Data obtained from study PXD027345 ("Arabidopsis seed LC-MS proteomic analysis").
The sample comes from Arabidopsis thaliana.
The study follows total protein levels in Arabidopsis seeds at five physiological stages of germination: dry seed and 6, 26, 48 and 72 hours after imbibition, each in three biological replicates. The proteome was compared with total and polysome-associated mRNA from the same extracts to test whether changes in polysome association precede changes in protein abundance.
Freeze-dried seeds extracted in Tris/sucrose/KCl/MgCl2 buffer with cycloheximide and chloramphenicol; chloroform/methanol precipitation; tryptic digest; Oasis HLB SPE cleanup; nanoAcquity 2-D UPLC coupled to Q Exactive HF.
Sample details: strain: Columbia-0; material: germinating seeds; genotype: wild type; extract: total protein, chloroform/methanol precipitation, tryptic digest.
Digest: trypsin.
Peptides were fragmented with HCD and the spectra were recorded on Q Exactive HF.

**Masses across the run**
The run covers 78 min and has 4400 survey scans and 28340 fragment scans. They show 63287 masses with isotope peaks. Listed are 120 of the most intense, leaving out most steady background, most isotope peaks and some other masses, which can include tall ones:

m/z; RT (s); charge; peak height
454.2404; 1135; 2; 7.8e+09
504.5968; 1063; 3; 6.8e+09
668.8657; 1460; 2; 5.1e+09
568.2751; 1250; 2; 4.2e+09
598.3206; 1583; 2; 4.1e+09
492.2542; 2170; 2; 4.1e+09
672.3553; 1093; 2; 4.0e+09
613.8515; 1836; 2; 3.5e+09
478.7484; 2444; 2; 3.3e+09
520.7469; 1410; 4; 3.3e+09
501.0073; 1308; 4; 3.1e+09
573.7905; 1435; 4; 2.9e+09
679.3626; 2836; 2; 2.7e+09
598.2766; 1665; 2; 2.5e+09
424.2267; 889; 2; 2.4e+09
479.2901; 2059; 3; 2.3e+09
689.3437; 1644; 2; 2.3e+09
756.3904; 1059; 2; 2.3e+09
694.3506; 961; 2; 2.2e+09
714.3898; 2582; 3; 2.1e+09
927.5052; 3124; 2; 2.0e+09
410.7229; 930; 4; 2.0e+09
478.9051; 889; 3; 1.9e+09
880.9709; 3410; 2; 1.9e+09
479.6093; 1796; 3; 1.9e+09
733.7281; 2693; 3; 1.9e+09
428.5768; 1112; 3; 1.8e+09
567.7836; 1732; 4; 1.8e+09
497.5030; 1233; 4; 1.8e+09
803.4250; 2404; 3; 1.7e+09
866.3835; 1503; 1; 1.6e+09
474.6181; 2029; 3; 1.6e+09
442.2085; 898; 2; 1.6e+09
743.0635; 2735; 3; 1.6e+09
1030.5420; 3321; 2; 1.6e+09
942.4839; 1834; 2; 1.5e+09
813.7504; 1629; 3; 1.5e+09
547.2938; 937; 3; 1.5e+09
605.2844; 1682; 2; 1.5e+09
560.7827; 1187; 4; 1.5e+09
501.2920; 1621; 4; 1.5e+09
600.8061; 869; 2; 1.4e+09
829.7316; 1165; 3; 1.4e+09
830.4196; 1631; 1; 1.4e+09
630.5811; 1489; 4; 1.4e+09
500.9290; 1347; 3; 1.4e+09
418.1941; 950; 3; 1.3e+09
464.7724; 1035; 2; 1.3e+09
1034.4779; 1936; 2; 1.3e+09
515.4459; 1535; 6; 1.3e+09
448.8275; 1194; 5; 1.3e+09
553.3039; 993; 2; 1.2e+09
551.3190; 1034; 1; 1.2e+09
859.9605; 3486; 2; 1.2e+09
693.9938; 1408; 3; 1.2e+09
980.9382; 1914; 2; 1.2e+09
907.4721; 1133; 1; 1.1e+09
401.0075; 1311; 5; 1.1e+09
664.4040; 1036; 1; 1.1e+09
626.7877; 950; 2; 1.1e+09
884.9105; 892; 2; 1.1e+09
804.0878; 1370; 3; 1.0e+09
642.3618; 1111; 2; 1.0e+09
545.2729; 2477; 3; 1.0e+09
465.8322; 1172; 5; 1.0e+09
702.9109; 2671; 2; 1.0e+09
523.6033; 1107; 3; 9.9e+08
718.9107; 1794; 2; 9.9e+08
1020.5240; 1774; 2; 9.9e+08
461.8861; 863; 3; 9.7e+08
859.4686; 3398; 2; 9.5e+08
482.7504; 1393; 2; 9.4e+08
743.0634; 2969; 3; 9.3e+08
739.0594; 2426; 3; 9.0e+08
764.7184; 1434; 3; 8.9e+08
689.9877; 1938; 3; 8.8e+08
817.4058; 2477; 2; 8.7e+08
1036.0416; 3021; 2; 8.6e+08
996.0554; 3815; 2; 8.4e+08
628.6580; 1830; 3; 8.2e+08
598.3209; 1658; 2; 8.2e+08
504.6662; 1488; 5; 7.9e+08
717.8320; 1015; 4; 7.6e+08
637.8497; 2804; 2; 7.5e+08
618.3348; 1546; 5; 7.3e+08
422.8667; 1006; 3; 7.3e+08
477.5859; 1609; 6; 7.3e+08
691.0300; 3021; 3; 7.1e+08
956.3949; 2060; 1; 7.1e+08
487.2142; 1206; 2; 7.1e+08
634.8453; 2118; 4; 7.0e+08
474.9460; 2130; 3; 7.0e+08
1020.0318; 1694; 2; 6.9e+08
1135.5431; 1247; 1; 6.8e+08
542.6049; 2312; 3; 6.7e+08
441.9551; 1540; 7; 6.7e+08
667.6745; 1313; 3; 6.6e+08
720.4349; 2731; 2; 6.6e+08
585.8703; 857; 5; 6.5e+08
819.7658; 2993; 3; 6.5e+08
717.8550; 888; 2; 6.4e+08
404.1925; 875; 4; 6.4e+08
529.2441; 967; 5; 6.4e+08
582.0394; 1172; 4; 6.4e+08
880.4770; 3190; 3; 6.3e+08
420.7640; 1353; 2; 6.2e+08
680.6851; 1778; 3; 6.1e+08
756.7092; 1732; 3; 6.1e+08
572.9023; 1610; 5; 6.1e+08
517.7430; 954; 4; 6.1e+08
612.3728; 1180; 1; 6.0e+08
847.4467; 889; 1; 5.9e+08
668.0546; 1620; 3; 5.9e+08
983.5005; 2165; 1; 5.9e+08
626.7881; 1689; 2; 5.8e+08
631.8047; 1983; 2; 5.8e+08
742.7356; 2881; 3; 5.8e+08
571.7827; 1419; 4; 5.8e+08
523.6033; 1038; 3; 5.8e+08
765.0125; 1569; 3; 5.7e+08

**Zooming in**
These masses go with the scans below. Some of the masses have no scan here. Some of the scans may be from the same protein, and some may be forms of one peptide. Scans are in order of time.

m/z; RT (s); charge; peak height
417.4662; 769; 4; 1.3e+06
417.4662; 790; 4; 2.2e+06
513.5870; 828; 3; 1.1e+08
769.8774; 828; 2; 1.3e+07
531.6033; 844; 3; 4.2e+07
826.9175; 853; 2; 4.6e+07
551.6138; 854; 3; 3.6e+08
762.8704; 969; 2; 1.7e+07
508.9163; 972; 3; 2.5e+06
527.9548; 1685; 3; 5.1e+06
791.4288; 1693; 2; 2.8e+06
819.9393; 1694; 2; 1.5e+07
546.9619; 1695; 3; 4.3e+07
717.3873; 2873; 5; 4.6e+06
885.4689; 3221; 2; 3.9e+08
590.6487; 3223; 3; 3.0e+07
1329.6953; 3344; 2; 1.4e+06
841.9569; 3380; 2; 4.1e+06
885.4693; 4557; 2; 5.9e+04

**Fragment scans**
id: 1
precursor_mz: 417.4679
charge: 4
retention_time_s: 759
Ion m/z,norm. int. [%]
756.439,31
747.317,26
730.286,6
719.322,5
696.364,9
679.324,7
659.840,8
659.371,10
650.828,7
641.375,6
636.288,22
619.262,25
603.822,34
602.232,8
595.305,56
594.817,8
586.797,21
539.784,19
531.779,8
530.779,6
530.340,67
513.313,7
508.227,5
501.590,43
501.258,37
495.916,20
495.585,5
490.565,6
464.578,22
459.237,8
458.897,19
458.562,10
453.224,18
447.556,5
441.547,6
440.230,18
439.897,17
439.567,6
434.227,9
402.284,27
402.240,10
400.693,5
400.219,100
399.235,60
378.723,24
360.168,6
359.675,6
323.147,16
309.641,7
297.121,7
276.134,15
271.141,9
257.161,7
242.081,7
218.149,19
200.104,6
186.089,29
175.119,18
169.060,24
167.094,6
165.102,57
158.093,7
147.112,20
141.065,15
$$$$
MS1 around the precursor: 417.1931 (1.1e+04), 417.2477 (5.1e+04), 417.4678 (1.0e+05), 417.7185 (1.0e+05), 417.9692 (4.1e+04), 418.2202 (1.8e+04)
Annotation:
- y1, 147.112
- y3, 402.284
- y4, 530.340
- y6, 756.439
- y6²⁺, 378.723
- y8²⁺, 539.784
- y9²⁺, 603.822
- y11²⁺, 696.364
- y11³⁺, 464.578
- b2, 276.134
- y4-NH3, 513.313
- y4-NH3²⁺, 257.161
- y5-H2O, 641.375
- y8-H2O²⁺, 530.779
- y9-H2O²⁺, 594.817
- y9-NH3²⁺, 595.305
- internal-GQQH[+57.0215], 508.227
Putative IDs:
1. FQGQQH[+57.0215]QPEQVRK [leaning]

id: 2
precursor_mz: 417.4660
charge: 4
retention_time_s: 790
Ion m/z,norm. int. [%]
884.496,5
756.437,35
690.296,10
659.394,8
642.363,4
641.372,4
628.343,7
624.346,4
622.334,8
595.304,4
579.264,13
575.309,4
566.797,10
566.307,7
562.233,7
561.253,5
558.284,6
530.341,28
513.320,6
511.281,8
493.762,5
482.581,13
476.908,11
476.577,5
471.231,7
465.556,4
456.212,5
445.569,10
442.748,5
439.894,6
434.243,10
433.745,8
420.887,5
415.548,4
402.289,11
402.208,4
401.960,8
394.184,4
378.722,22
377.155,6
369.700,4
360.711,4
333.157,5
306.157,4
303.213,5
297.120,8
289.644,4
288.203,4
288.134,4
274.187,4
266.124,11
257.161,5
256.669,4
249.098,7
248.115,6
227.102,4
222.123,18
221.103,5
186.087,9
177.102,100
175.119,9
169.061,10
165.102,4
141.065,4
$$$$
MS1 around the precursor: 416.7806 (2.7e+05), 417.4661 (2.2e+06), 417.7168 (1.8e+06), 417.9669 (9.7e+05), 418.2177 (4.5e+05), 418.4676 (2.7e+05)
Annotation:
- y2, 303.213
- y3, 402.289
- y4, 530.341
- y6, 756.437
- y6²⁺, 378.722
- y7, 884.496
- y7²⁺, 442.748
- y8²⁺, 511.281
- y9²⁺, 575.309
- y11³⁺, 445.569
- b2, 333.157
- b7²⁺, 456.212
- y4-NH3, 513.320
- y4-NH3²⁺, 257.161
- y5-H2O, 641.372
- y5-NH3, 642.363
- y7-H2O²⁺, 433.745
- y7-NH3²⁺, 434.243
- y9-H2O²⁺, 566.307
- y9-NH3²⁺, 566.797
- a1, 177.102
- internal-QG, 186.087
- internal-PE, 227.102
- internal-QH, 266.124
- internal-QQH, 394.184
Putative IDs:
1. [+57.0215]-FQGQQHQPEQVRK [leaning]

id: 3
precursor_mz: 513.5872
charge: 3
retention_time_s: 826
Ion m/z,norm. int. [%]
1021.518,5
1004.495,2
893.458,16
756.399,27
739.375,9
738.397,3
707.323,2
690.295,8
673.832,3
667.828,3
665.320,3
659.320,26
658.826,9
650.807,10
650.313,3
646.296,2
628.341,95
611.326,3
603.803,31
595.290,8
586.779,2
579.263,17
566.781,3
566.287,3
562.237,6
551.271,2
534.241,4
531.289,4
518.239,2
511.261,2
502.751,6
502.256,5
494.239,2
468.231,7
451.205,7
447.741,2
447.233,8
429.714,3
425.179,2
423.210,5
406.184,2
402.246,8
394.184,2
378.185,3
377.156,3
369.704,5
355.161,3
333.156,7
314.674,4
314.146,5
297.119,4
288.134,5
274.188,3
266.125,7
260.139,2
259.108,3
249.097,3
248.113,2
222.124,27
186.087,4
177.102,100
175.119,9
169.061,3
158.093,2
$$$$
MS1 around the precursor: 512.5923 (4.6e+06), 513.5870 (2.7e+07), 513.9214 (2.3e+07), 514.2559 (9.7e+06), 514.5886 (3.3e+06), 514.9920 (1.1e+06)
Annotation:
- y1, 175.119
- y2, 274.188
- y3, 402.246
- y4, 531.289
- y5, 628.341
- y5²⁺, 314.674
- y6, 756.399
- y7, 893.458
- y7²⁺, 447.233
- y8, 1021.518
- y8²⁺, 511.261
- y10²⁺, 603.803
- y11²⁺, 667.828
- b2, 333.156
- b4, 518.239
- b5, 646.296
- y1-NH3, 158.093
- y6-H2O, 738.397
- y6-NH3, 739.375
- y8-NH3, 1004.495
- y8-H2O²⁺, 502.256
- y8-NH3²⁺, 502.751
- y9-H2O²⁺, 566.287
- y9-NH3²⁺, 566.781
- y10-NH3²⁺, 595.290
- y11-H2O²⁺, 658.826
- y11-NH3²⁺, 659.320
- a1, 177.102
- internal-QG, 186.087
- internal-QH, 266.125
- internal-QGQ, 314.146
- internal-QPE, 355.161
- internal-QQH, 394.184
- internal-GQQH, 451.205
Putative IDs:
1. [+57.0215]-FQGQQHQPEQVR [fairly confident]

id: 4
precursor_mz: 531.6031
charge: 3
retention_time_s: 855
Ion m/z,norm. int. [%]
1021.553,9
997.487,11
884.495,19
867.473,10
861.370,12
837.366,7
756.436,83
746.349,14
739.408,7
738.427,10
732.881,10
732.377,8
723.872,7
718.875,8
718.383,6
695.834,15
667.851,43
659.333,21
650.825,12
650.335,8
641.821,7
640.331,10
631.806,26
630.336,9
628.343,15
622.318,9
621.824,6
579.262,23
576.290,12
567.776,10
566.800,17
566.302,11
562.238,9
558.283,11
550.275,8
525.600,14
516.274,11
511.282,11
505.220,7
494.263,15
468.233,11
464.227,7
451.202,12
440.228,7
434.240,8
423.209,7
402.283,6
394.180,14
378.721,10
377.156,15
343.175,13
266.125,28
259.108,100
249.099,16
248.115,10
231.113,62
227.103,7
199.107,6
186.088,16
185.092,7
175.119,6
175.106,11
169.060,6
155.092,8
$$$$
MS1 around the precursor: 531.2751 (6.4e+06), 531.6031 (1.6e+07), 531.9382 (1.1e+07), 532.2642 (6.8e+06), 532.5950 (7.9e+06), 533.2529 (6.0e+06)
Annotation:
- y3, 402.283
- y6, 756.436
- y6²⁺, 378.721
- y7, 884.495
- y8, 1021.553
- y8²⁺, 511.282
- y11²⁺, 667.851
- b2, 259.108
- b7, 837.366
- y6-H2O, 738.427
- y6-NH3, 739.408
- y7-NH3, 867.473
- y7-NH3²⁺, 434.240
- y9-H2O²⁺, 566.302
- y9-NH3²⁺, 566.800
- y10-H2O²⁺, 630.336
- y11-NH3²⁺, 659.333
- a2, 231.113
- parent-H2O³⁺, 525.600
- internal-Q[-17.0265]G, 169.060
- internal-GQ, 186.088
- internal-PE-CO, 199.107
- internal-PE, 227.103
- internal-QH, 266.125
- internal-QQH, 394.180
- internal-GQQH, 451.202
Putative IDs:
1. FQ[-17.0265]GQQHQPEQVRK [doubtful]
2. FQGQQ[-17.0265]HQPEQVRK [doubtful]
The fragments leave the site open.

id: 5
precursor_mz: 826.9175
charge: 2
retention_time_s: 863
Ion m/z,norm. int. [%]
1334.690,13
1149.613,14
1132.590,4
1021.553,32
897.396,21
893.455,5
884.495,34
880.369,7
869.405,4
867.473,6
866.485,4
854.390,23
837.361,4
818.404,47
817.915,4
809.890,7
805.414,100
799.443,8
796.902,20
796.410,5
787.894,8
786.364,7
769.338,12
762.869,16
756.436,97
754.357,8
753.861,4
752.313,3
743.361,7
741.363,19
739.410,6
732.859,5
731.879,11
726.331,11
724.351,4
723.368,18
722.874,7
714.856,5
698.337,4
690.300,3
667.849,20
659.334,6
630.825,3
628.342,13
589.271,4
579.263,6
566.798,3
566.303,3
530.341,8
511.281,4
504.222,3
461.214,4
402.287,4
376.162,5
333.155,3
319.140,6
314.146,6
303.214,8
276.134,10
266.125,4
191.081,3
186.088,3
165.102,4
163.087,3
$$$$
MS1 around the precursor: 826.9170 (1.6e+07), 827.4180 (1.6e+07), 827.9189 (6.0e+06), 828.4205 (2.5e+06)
Annotation:
- y2, 303.214
- y4, 530.341
- y6, 756.436
- y7, 884.495
- y8, 1021.553
- y8²⁺, 511.281
- y9, 1149.613
- y11, 1334.690
- y11²⁺, 667.849
- y12²⁺, 731.879
- b1, 191.081
- b2, 319.140
- b3, 376.162
- b4, 504.222
- b6, 769.338
- b7, 897.396
- b12²⁺, 753.861
- y6-NH3, 739.410
- y7-H2O, 866.485
- y7-NH3, 867.473
- y9-NH3, 1132.590
- y9-H2O²⁺, 566.303
- y9-NH3²⁺, 566.798
- y10-NH3²⁺, 630.825
- y11-NH3²⁺, 659.334
- y12-H2O²⁺, 722.874
- y12-NH3²⁺, 723.368
- b6-NH3, 752.313
- b7-NH3, 880.369
- a1, 163.087
- a7, 869.405
- parent-H2O²⁺, 817.915
- parent-NH3²⁺, 818.404
- internal-QG, 186.088
- internal-QH, 266.125
- internal-QGQ, 314.146
Putative IDs:
1. [+43.0058]-FQGQQHQPEQVRK [fairly confident]

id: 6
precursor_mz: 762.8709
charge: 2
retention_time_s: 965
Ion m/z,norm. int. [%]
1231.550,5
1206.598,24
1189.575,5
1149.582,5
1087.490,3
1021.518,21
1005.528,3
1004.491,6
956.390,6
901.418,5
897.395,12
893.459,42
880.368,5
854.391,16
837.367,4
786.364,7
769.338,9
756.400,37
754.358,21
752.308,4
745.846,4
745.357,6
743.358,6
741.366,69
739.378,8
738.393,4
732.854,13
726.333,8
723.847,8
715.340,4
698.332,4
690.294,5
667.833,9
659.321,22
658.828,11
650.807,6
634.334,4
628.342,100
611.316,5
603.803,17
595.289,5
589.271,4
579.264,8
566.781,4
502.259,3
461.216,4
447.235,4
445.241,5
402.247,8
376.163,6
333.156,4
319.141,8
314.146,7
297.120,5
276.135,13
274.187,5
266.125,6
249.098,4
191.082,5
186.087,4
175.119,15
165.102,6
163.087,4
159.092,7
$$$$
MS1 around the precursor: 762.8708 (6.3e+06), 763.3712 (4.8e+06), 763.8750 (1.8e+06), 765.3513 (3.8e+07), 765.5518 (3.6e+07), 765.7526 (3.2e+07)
Compared with scan 3, this peptide measures about 14.01 Da lighter. Shared peaks include scan 3's y3, y5, y6, y7, y7²⁺, y8, y10²⁺ and y11²⁺. Shifted by that mass: scan 3's b2 to 319.141.
Annotation:
- y1, 175.119
- y2, 274.187
- y3, 402.247
- y5, 628.342
- y6, 756.400
- y7, 893.459
- y7²⁺, 447.235
- y8, 1021.518
- y9, 1149.582
- y10, 1206.598
- y10²⁺, 603.803
- y11²⁺, 667.833
- b1, 191.082
- b2, 319.141
- b3, 376.163
- b6, 769.338
- b7, 897.395
- y5-NH3, 611.316
- y6-H2O, 738.393
- y6-NH3, 739.378
- y8-NH3, 1004.491
- y8-H2O²⁺, 502.259
- y9-NH3²⁺, 566.781
- y10-NH3, 1189.575
- y10-NH3²⁺, 595.289
- y11-H2O²⁺, 658.828
- y11-NH3²⁺, 659.321
- b6-NH3, 752.308
- b7-NH3, 880.368
- a1, 163.087
- parent-NH3²⁺, 754.358
- internal-QG, 186.087
- internal-QH, 266.125
- internal-QGQ, 314.146
Putative IDs:
1. [+43.0058]-FQGQQHQPEQVR [fairly confident]

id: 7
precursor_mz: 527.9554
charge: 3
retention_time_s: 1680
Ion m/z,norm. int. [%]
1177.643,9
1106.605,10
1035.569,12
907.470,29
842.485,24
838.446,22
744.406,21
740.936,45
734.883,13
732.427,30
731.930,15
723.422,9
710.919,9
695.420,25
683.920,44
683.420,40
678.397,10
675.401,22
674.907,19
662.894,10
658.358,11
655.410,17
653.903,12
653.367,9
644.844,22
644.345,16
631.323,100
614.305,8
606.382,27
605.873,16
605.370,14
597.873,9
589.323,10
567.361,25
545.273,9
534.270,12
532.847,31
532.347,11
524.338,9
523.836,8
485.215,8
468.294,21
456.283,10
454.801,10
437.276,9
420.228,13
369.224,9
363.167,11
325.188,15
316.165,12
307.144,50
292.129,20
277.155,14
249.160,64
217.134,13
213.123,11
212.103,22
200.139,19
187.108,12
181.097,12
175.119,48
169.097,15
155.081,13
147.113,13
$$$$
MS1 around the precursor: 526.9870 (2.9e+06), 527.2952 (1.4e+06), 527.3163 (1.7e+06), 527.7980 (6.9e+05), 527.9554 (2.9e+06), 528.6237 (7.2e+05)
Annotation:
- y1, 147.113
- y2, 307.144
- y3, 420.228
- y4, 534.270
- y5, 631.323
- y5²⁺, 316.165
- y6, 744.406
- y7, 907.470
- y8, 1035.569
- y9, 1106.605
- y10, 1177.643
- y10²⁺, 589.323
- y12²⁺, 734.883
- b2, 277.155
- b7, 838.446
- y11-NH3²⁺, 644.844
- b6-NH3, 658.358
- a2, 249.160
- internal-LPN, 325.188
- internal-YQA, 363.167
- internal-PNIC[+57.0215], 485.215
Putative IDs:
1. IYQAAKYLPNIC[+57.0215]K [confident]

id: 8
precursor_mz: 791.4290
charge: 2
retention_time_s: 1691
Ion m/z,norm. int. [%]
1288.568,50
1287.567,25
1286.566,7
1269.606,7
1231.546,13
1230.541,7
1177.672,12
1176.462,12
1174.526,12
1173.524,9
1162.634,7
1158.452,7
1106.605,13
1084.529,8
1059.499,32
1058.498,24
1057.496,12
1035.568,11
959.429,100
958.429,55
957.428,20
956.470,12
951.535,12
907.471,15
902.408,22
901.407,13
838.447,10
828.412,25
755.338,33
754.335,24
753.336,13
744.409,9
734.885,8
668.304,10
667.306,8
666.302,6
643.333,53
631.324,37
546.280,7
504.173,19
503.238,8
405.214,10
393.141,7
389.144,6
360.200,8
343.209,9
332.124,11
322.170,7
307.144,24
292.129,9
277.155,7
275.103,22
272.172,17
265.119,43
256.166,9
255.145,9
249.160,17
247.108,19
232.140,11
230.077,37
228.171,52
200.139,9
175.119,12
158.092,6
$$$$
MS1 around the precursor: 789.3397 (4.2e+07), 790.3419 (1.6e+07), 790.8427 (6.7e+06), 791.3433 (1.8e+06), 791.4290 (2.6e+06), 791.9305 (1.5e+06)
The same neutral mass as scan 7, at another charge and at about the same time. Shared peaks include that scan's b7, y2, y5, y6, y7, y8, y9 and y12²⁺.
Annotation:
- y2, 307.144
- y5, 631.324
- y6, 744.409
- y7, 907.471
- y8, 1035.568
- y9, 1106.605
- y12²⁺, 734.885
- b2, 277.155
- b3, 405.214
- b7, 838.447
- b8, 951.535
- b10, 1162.634
- a2, 249.160
Putative IDs:
1. IYQAAKYLPNIC[+57.0215]K [confident]

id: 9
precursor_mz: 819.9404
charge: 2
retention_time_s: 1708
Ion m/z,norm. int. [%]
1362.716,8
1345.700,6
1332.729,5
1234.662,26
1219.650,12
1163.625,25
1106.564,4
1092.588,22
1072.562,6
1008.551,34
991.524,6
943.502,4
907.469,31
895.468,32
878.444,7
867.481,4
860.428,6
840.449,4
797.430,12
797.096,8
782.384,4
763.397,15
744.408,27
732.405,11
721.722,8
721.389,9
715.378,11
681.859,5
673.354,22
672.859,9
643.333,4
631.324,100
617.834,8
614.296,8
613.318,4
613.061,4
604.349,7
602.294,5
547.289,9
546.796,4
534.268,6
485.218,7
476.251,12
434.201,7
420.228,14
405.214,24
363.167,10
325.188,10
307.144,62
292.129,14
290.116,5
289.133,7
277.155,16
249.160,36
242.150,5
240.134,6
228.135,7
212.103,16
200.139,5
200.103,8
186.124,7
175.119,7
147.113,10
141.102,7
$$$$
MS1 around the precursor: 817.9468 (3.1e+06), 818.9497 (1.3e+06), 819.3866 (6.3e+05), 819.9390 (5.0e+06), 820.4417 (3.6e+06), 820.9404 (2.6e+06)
Relative to scan 7, the neutral mass is about 57.02 Da heavier. Recurring here: scan 7's b2, y1, y2, y3, y4, y5, y6 and y7. Moved by the same mass, divided by the ion's charge: scan 7's b7 to 895.468, y8 to 1092.588, y9 to 1163.625, y10 to 1234.662, y10²⁺ to 617.834.
Annotation:
- y1, 147.113
- y2, 307.144
- y3, 420.228
- y4, 534.268
- y5, 631.324
- y6, 744.408
- y7, 907.469
- y8, 1092.588
- y8²⁺, 546.796
- y9, 1163.625
- y10, 1234.662
- y10²⁺, 617.834
- y11, 1362.716
- y11²⁺, 681.859
- y12²⁺, 763.397
- b2, 277.155
- b3, 405.214
- b4, 476.251
- b5, 547.289
- b6, 732.405
- b7, 895.468
- b8, 1008.551
- b10, 1219.650
- b11, 1332.729
- y2-H2O, 289.133
- y2-NH3, 290.116
- y5-NH3, 614.296
- y11-NH3, 1345.700
- y11-NH3²⁺, 673.354
- b6-NH3, 715.378
- b7-NH3, 878.444
- b8-NH3, 991.524
- a2, 249.160
- internal-QA, 200.103
- internal-NI-CO, 200.139
- internal-PN, 212.103
- internal-NI, 228.135
- internal-YQ, 292.129
- internal-LPN, 325.188
- internal-YQA, 363.167
- internal-YQAA, 434.201
- internal-PNIC[+57.0215], 485.218
Putative IDs:
1. IYQAAK[+57.0215]YLPNIC[+57.0215]K [fairly confident]

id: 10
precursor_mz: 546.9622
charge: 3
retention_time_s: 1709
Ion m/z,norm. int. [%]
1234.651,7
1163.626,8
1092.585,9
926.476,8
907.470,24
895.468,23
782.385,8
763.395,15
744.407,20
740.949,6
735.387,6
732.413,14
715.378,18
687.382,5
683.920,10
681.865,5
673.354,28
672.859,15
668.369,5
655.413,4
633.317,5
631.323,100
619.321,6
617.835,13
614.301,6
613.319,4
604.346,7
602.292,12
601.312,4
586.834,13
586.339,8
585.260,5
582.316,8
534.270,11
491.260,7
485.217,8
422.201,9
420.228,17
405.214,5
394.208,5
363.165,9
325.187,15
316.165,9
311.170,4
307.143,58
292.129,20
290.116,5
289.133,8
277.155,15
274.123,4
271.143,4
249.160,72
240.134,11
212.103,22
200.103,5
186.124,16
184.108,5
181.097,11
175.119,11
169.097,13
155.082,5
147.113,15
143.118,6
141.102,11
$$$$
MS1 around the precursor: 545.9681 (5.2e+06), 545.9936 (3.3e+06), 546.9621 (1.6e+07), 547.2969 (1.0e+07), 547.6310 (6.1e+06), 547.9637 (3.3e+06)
The same neutral mass as scan 9, at another charge and at about the same time. The peaks in common include scan 9's y6, y7, y8, y9, y10, y10²⁺, y11²⁺ and y12²⁺.
Annotation:
- y1, 147.113
- y2, 307.143
- y3, 420.228
- y4, 534.270
- y5, 631.323
- y5²⁺, 316.165
- y6, 744.407
- y7, 907.470
- y8, 1092.585
- y9, 1163.626
- y9²⁺, 582.316
- y10, 1234.651
- y10²⁺, 617.835
- y11²⁺, 681.865
- y12²⁺, 763.395
- b2, 277.155
- b3, 405.214
- b7, 895.468
- y2-H2O, 289.133
- y2-NH3, 290.116
- y5-NH3, 614.301
- y11-NH3²⁺, 673.354
- b6-NH3, 715.378
- a2, 249.160
- internal-PN-CO, 184.108
- internal-QA, 200.103
- internal-PN, 212.103
- internal-IC[+57.0215], 274.123
- internal-YQ, 292.129
- internal-LPN, 325.187
- internal-YQA, 363.165
- internal-PNIC[+57.0215], 485.217
- internal-AAK[+57.0215]Y, 491.260
Putative IDs:
1. IYQAAK[+57.0215]YLPNIC[+57.0215]K [fairly confident]

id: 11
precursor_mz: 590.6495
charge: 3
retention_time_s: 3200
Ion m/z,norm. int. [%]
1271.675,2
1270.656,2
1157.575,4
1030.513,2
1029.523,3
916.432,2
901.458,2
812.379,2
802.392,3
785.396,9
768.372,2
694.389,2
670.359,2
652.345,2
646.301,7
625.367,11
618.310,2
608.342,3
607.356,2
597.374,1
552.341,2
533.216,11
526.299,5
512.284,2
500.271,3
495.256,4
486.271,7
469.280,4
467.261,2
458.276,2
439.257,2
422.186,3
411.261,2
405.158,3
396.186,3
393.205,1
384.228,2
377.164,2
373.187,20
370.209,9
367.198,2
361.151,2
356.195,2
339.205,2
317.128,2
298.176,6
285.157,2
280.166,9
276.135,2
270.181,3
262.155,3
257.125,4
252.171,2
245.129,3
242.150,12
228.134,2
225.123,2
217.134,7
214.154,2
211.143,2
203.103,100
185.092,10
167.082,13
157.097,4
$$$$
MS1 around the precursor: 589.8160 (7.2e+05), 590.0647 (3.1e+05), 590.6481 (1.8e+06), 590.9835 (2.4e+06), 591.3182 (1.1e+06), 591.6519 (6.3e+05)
Annotation:
- y2, 203.103
- y5, 500.271
- b2, 242.150
- b3, 370.209
- b4, 469.280
- b5, 526.299
- b6, 625.367
- b7, 785.396
- b9, 1029.523
- b10, 1157.575
- b11, 1270.656
- y2-H2O, 185.092
- y3-H2O, 298.176
- b2-NH3, 225.123
- b6-H2O, 607.356
- b6-NH3, 608.342
- b7-NH3, 768.372
- a2, 214.154
- a6, 597.374
- internal-VG, 157.097
- internal-IP, 211.143
- internal-PF-CO, 217.134
- internal-QV, 228.134
- internal-PF, 245.129
- internal-QQ, 257.125
- internal-FQ, 276.135
- internal-QVG, 285.157
- internal-GVC[+57.0215], 317.128
- internal-QIP, 339.205
- internal-QQV, 356.195
- internal-PFQ, 373.187
- internal-C[+57.0215]PF, 405.158
- internal-IPSI, 411.261
- internal-PFQI, 486.271
- internal-C[+57.0215]PFQ, 533.216
- internal-PFQIPS, 670.359
Putative IDs:
1. IQQVGVC[+57.0215]PFQIPSIPS [confident]

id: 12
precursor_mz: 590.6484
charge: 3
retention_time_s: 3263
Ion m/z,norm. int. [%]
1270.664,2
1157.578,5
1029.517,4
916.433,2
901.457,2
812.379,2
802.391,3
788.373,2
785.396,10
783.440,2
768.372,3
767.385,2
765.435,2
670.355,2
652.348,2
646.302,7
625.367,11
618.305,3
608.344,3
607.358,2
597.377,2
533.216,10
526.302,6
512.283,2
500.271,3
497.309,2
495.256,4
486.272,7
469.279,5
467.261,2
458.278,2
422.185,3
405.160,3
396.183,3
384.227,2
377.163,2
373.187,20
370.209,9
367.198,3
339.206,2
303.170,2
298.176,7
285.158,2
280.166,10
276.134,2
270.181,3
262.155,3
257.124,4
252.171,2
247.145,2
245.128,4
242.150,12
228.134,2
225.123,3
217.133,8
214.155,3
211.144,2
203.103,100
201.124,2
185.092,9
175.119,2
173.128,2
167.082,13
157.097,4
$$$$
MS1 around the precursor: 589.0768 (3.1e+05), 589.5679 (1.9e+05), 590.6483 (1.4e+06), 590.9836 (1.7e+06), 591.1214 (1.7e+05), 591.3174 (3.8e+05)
The same precursor as scan 11. The peaks in common include that scan's b5, b6, b7, b9, b10, b11, y2 and y5.
Annotation:
- y2, 203.103
- y5, 500.271
- b2, 242.150
- b3, 370.209
- b4, 469.279
- b5, 526.302
- b6, 625.367
- b7, 785.396
- b9, 1029.517
- b10, 1157.578
- b11, 1270.664
- y2-H2O, 185.092
- y3-H2O, 298.176
- b2-NH3, 225.123
- b6-H2O, 607.358
- b6-NH3, 608.344
- b7-H2O, 767.385
- b7-NH3, 768.372
- a2, 214.155
- a6, 597.377
- internal-VG, 157.097
- internal-SI-CO, 173.128
- internal-SI, 201.124
- internal-IP, 211.144
- internal-PF-CO, 217.133
- internal-QV, 228.134
- internal-PF, 245.128
- internal-QQ, 257.124
- internal-FQ, 276.134
- internal-QVG, 285.158
- internal-QIP, 339.206
- internal-PFQ, 373.187
- internal-QVGV, 384.227
- internal-C[+57.0215]PF, 405.160
- internal-PFQI, 486.272
- internal-C[+57.0215]PFQ, 533.216
- internal-PFQIPS, 670.355
Putative IDs:
1. IQQVGVC[+57.0215]PFQIPSIPS [confident]

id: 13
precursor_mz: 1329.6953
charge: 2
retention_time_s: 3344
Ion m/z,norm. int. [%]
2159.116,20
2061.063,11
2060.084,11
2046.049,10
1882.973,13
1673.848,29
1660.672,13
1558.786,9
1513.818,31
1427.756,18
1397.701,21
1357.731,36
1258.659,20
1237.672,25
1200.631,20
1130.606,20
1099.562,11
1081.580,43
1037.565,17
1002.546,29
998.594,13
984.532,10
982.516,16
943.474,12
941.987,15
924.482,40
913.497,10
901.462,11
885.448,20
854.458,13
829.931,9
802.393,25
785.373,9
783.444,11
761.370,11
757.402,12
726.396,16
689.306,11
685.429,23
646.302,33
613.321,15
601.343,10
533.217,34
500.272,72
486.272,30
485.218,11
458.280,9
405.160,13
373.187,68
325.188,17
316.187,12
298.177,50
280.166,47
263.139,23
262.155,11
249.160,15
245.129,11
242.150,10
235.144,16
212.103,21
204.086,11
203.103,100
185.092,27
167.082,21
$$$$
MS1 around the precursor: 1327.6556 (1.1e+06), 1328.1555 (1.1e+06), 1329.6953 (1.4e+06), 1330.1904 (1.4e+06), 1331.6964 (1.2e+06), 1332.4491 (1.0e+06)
Relative to scan 11, this peptide measures about 888.45 Da heavier. Recurring here: scan 11's y2 and y5. Shifted by that mass: scan 11's b2 to 1130.606 (b9 here), b3 to 1258.659 (b10 here), b4 to 1357.731 (b11 here), b6 to 1513.818 (b13 here), b7 to 1673.848 (b14 here).
Annotation:
- y2, 203.103
- y3, 316.187
- y5, 500.272
- b6, 761.370
- b8, 1002.546
- b9, 1130.606
- b10, 1258.659
- b11, 1357.731
- b13, 1513.818
- b14, 1673.848
- b17, 2046.049
- b18, 2159.116
- y2-H2O, 185.092
- y3-H2O, 298.177
- b8-H2O, 984.532
- a2, 249.160
- internal-LPN, 325.188
- internal-PFQ, 373.187
- internal-C[+57.0215]PF, 405.160
- internal-PNIC[+57.0215], 485.218
- internal-PFQI, 486.272
- internal-C[+57.0215]PFQ, 533.217
- internal-PNIC[+57.0215]KI, 726.396
Putative IDs:
1. YLPNIC[+57.0215]KIQQVGVC[+57.0215]PFQIPSIPS [confident]

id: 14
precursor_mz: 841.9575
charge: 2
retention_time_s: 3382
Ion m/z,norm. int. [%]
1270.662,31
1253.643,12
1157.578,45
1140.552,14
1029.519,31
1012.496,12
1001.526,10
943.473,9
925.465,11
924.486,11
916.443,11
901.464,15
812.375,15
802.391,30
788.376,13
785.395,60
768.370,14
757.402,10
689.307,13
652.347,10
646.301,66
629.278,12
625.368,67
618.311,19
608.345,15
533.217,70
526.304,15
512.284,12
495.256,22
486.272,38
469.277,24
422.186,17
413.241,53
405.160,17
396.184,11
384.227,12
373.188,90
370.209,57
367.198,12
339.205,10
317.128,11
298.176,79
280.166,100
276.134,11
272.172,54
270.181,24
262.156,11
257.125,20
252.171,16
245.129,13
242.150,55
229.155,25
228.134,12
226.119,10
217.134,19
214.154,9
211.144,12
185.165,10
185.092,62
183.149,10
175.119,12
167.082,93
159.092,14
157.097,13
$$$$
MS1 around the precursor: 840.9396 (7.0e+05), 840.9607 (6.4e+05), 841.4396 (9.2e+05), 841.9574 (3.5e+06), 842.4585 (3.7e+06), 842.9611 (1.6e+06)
Compared with scan 12, this peptide measures about 87.02 Da lighter. Shared peaks include scan 12's b3, b4, b5, b6, b7, b9, b10 and b11. Shifted by that mass: scan 12's y5 to 413.241 (y4 here).
Annotation:
- y2, 229.155
- y4, 413.241
- b2, 242.150
- b3, 370.209
- b4, 469.277
- b5, 526.304
- b6, 625.368
- b7, 785.395
- b9, 1029.519
- b10, 1157.578
- b11, 1270.662
- y2-H2O, 211.144
- y3-H2O, 298.176
- b6-NH3, 608.345
- b7-NH3, 768.370
- b9-NH3, 1012.496
- b10-NH3, 1140.552
- b11-NH3, 1253.643
- a2, 214.154
- a7, 757.402
- a9, 1001.526
- internal-GVC[+57.0215], 317.128
- internal-QIP, 339.205
- internal-PFQ, 373.188
- internal-QVGV, 384.227
- internal-C[+57.0215]PF, 405.160
- internal-PFQI, 486.272
- internal-C[+57.0215]PFQ, 533.217
Putative IDs:
1. IQQVGVC[+57.0215]PFQIPSIP [confident]

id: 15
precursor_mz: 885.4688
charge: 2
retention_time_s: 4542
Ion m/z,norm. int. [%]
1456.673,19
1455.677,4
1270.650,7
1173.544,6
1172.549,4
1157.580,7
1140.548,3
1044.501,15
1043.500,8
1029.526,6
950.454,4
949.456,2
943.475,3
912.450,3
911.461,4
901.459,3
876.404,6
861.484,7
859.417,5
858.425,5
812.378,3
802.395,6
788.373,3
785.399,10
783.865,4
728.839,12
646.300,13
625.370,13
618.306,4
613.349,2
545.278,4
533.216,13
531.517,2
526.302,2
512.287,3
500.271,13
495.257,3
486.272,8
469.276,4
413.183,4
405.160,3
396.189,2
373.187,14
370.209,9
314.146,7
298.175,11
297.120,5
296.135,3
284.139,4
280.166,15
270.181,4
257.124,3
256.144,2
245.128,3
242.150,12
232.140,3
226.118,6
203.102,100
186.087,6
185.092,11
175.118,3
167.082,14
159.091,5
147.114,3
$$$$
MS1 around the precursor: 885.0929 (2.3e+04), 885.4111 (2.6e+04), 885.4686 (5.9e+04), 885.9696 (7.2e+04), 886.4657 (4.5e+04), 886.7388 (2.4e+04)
The same neutral mass as scan 12, at another charge, but 21 min later. Shared peaks include scan 12's b5, b6, b7, b9, b10, b11, y2 and y5.
Annotation:
- y2, 203.102
- y5, 500.271
- y6, 613.349
- b2, 242.150
- b3, 370.209
- b4, 469.276
- b5, 526.302
- b6, 625.370
- b7, 785.399
- b9, 1029.526
- b10, 1157.580
- b11, 1270.650
- y2-H2O, 185.092
- y3-H2O, 298.175
- b10-NH3, 1140.548
- internal-PF, 245.128
- internal-QQ, 257.124
- internal-PFQ, 373.187
- internal-C[+57.0215]PF, 405.160
- internal-PFQI, 486.272
- internal-C[+57.0215]PFQ, 533.216
Putative IDs:
1. IQQVGVC[+57.0215]PFQIPSIPS [confident]

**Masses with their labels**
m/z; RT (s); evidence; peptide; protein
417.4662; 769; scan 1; FQGQQH[+57.0215]QPEQVRK (uncertain); AT2S4, if the peptide is right
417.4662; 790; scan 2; [+57.0215]-FQGQQHQPEQVRK (uncertain); AT2S4, if the peptide is right
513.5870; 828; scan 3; [+57.0215]-FQGQQHQPEQVR; AT2S4
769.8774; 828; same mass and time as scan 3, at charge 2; [+57.0215]-FQGQQHQPEQVR; AT2S4
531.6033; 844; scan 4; FQ[-17.0265]GQQHQPEQVRK (only a guess); AT2S4, if the peptide is right
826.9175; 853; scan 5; [+43.0058]-FQGQQHQPEQVRK; AT2S4
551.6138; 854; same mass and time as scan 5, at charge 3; [+43.0058]-FQGQQHQPEQVRK; AT2S4
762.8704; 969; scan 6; [+43.0058]-FQGQQHQPEQVR; AT2S4
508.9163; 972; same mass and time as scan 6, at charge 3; [+43.0058]-FQGQQHQPEQVR; AT2S4
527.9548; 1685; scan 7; IYQAAKYLPNIC[+57.0215]K; AT2S4
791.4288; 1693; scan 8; IYQAAKYLPNIC[+57.0215]K; AT2S4
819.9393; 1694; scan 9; IYQAAK[+57.0215]YLPNIC[+57.0215]K; AT2S4
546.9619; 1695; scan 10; IYQAAK[+57.0215]YLPNIC[+57.0215]K; AT2S4
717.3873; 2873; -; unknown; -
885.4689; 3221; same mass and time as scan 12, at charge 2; IQQVGVC[+57.0215]PFQIPSIPS; AT2S4
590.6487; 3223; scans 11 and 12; IQQVGVC[+57.0215]PFQIPSIPS; AT2S4
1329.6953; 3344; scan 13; YLPNIC[+57.0215]KIQQVGVC[+57.0215]PFQIPSIPS; AT2S4
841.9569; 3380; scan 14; IQQVGVC[+57.0215]PFQIPSIP; AT2S4
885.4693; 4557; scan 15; IQQVGVC[+57.0215]PFQIPSIPS; AT2S4

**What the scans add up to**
- Scans 3, 5, 6, 7, 8, 9, 10, 11, 12, 13, 14 and 15: 6 peptides of 2S seed storage protein 4 (AT2S4, P15460). These scans cover residues 123-164 of its 166 residues. Scans 1, 2 and 4 may belong here too.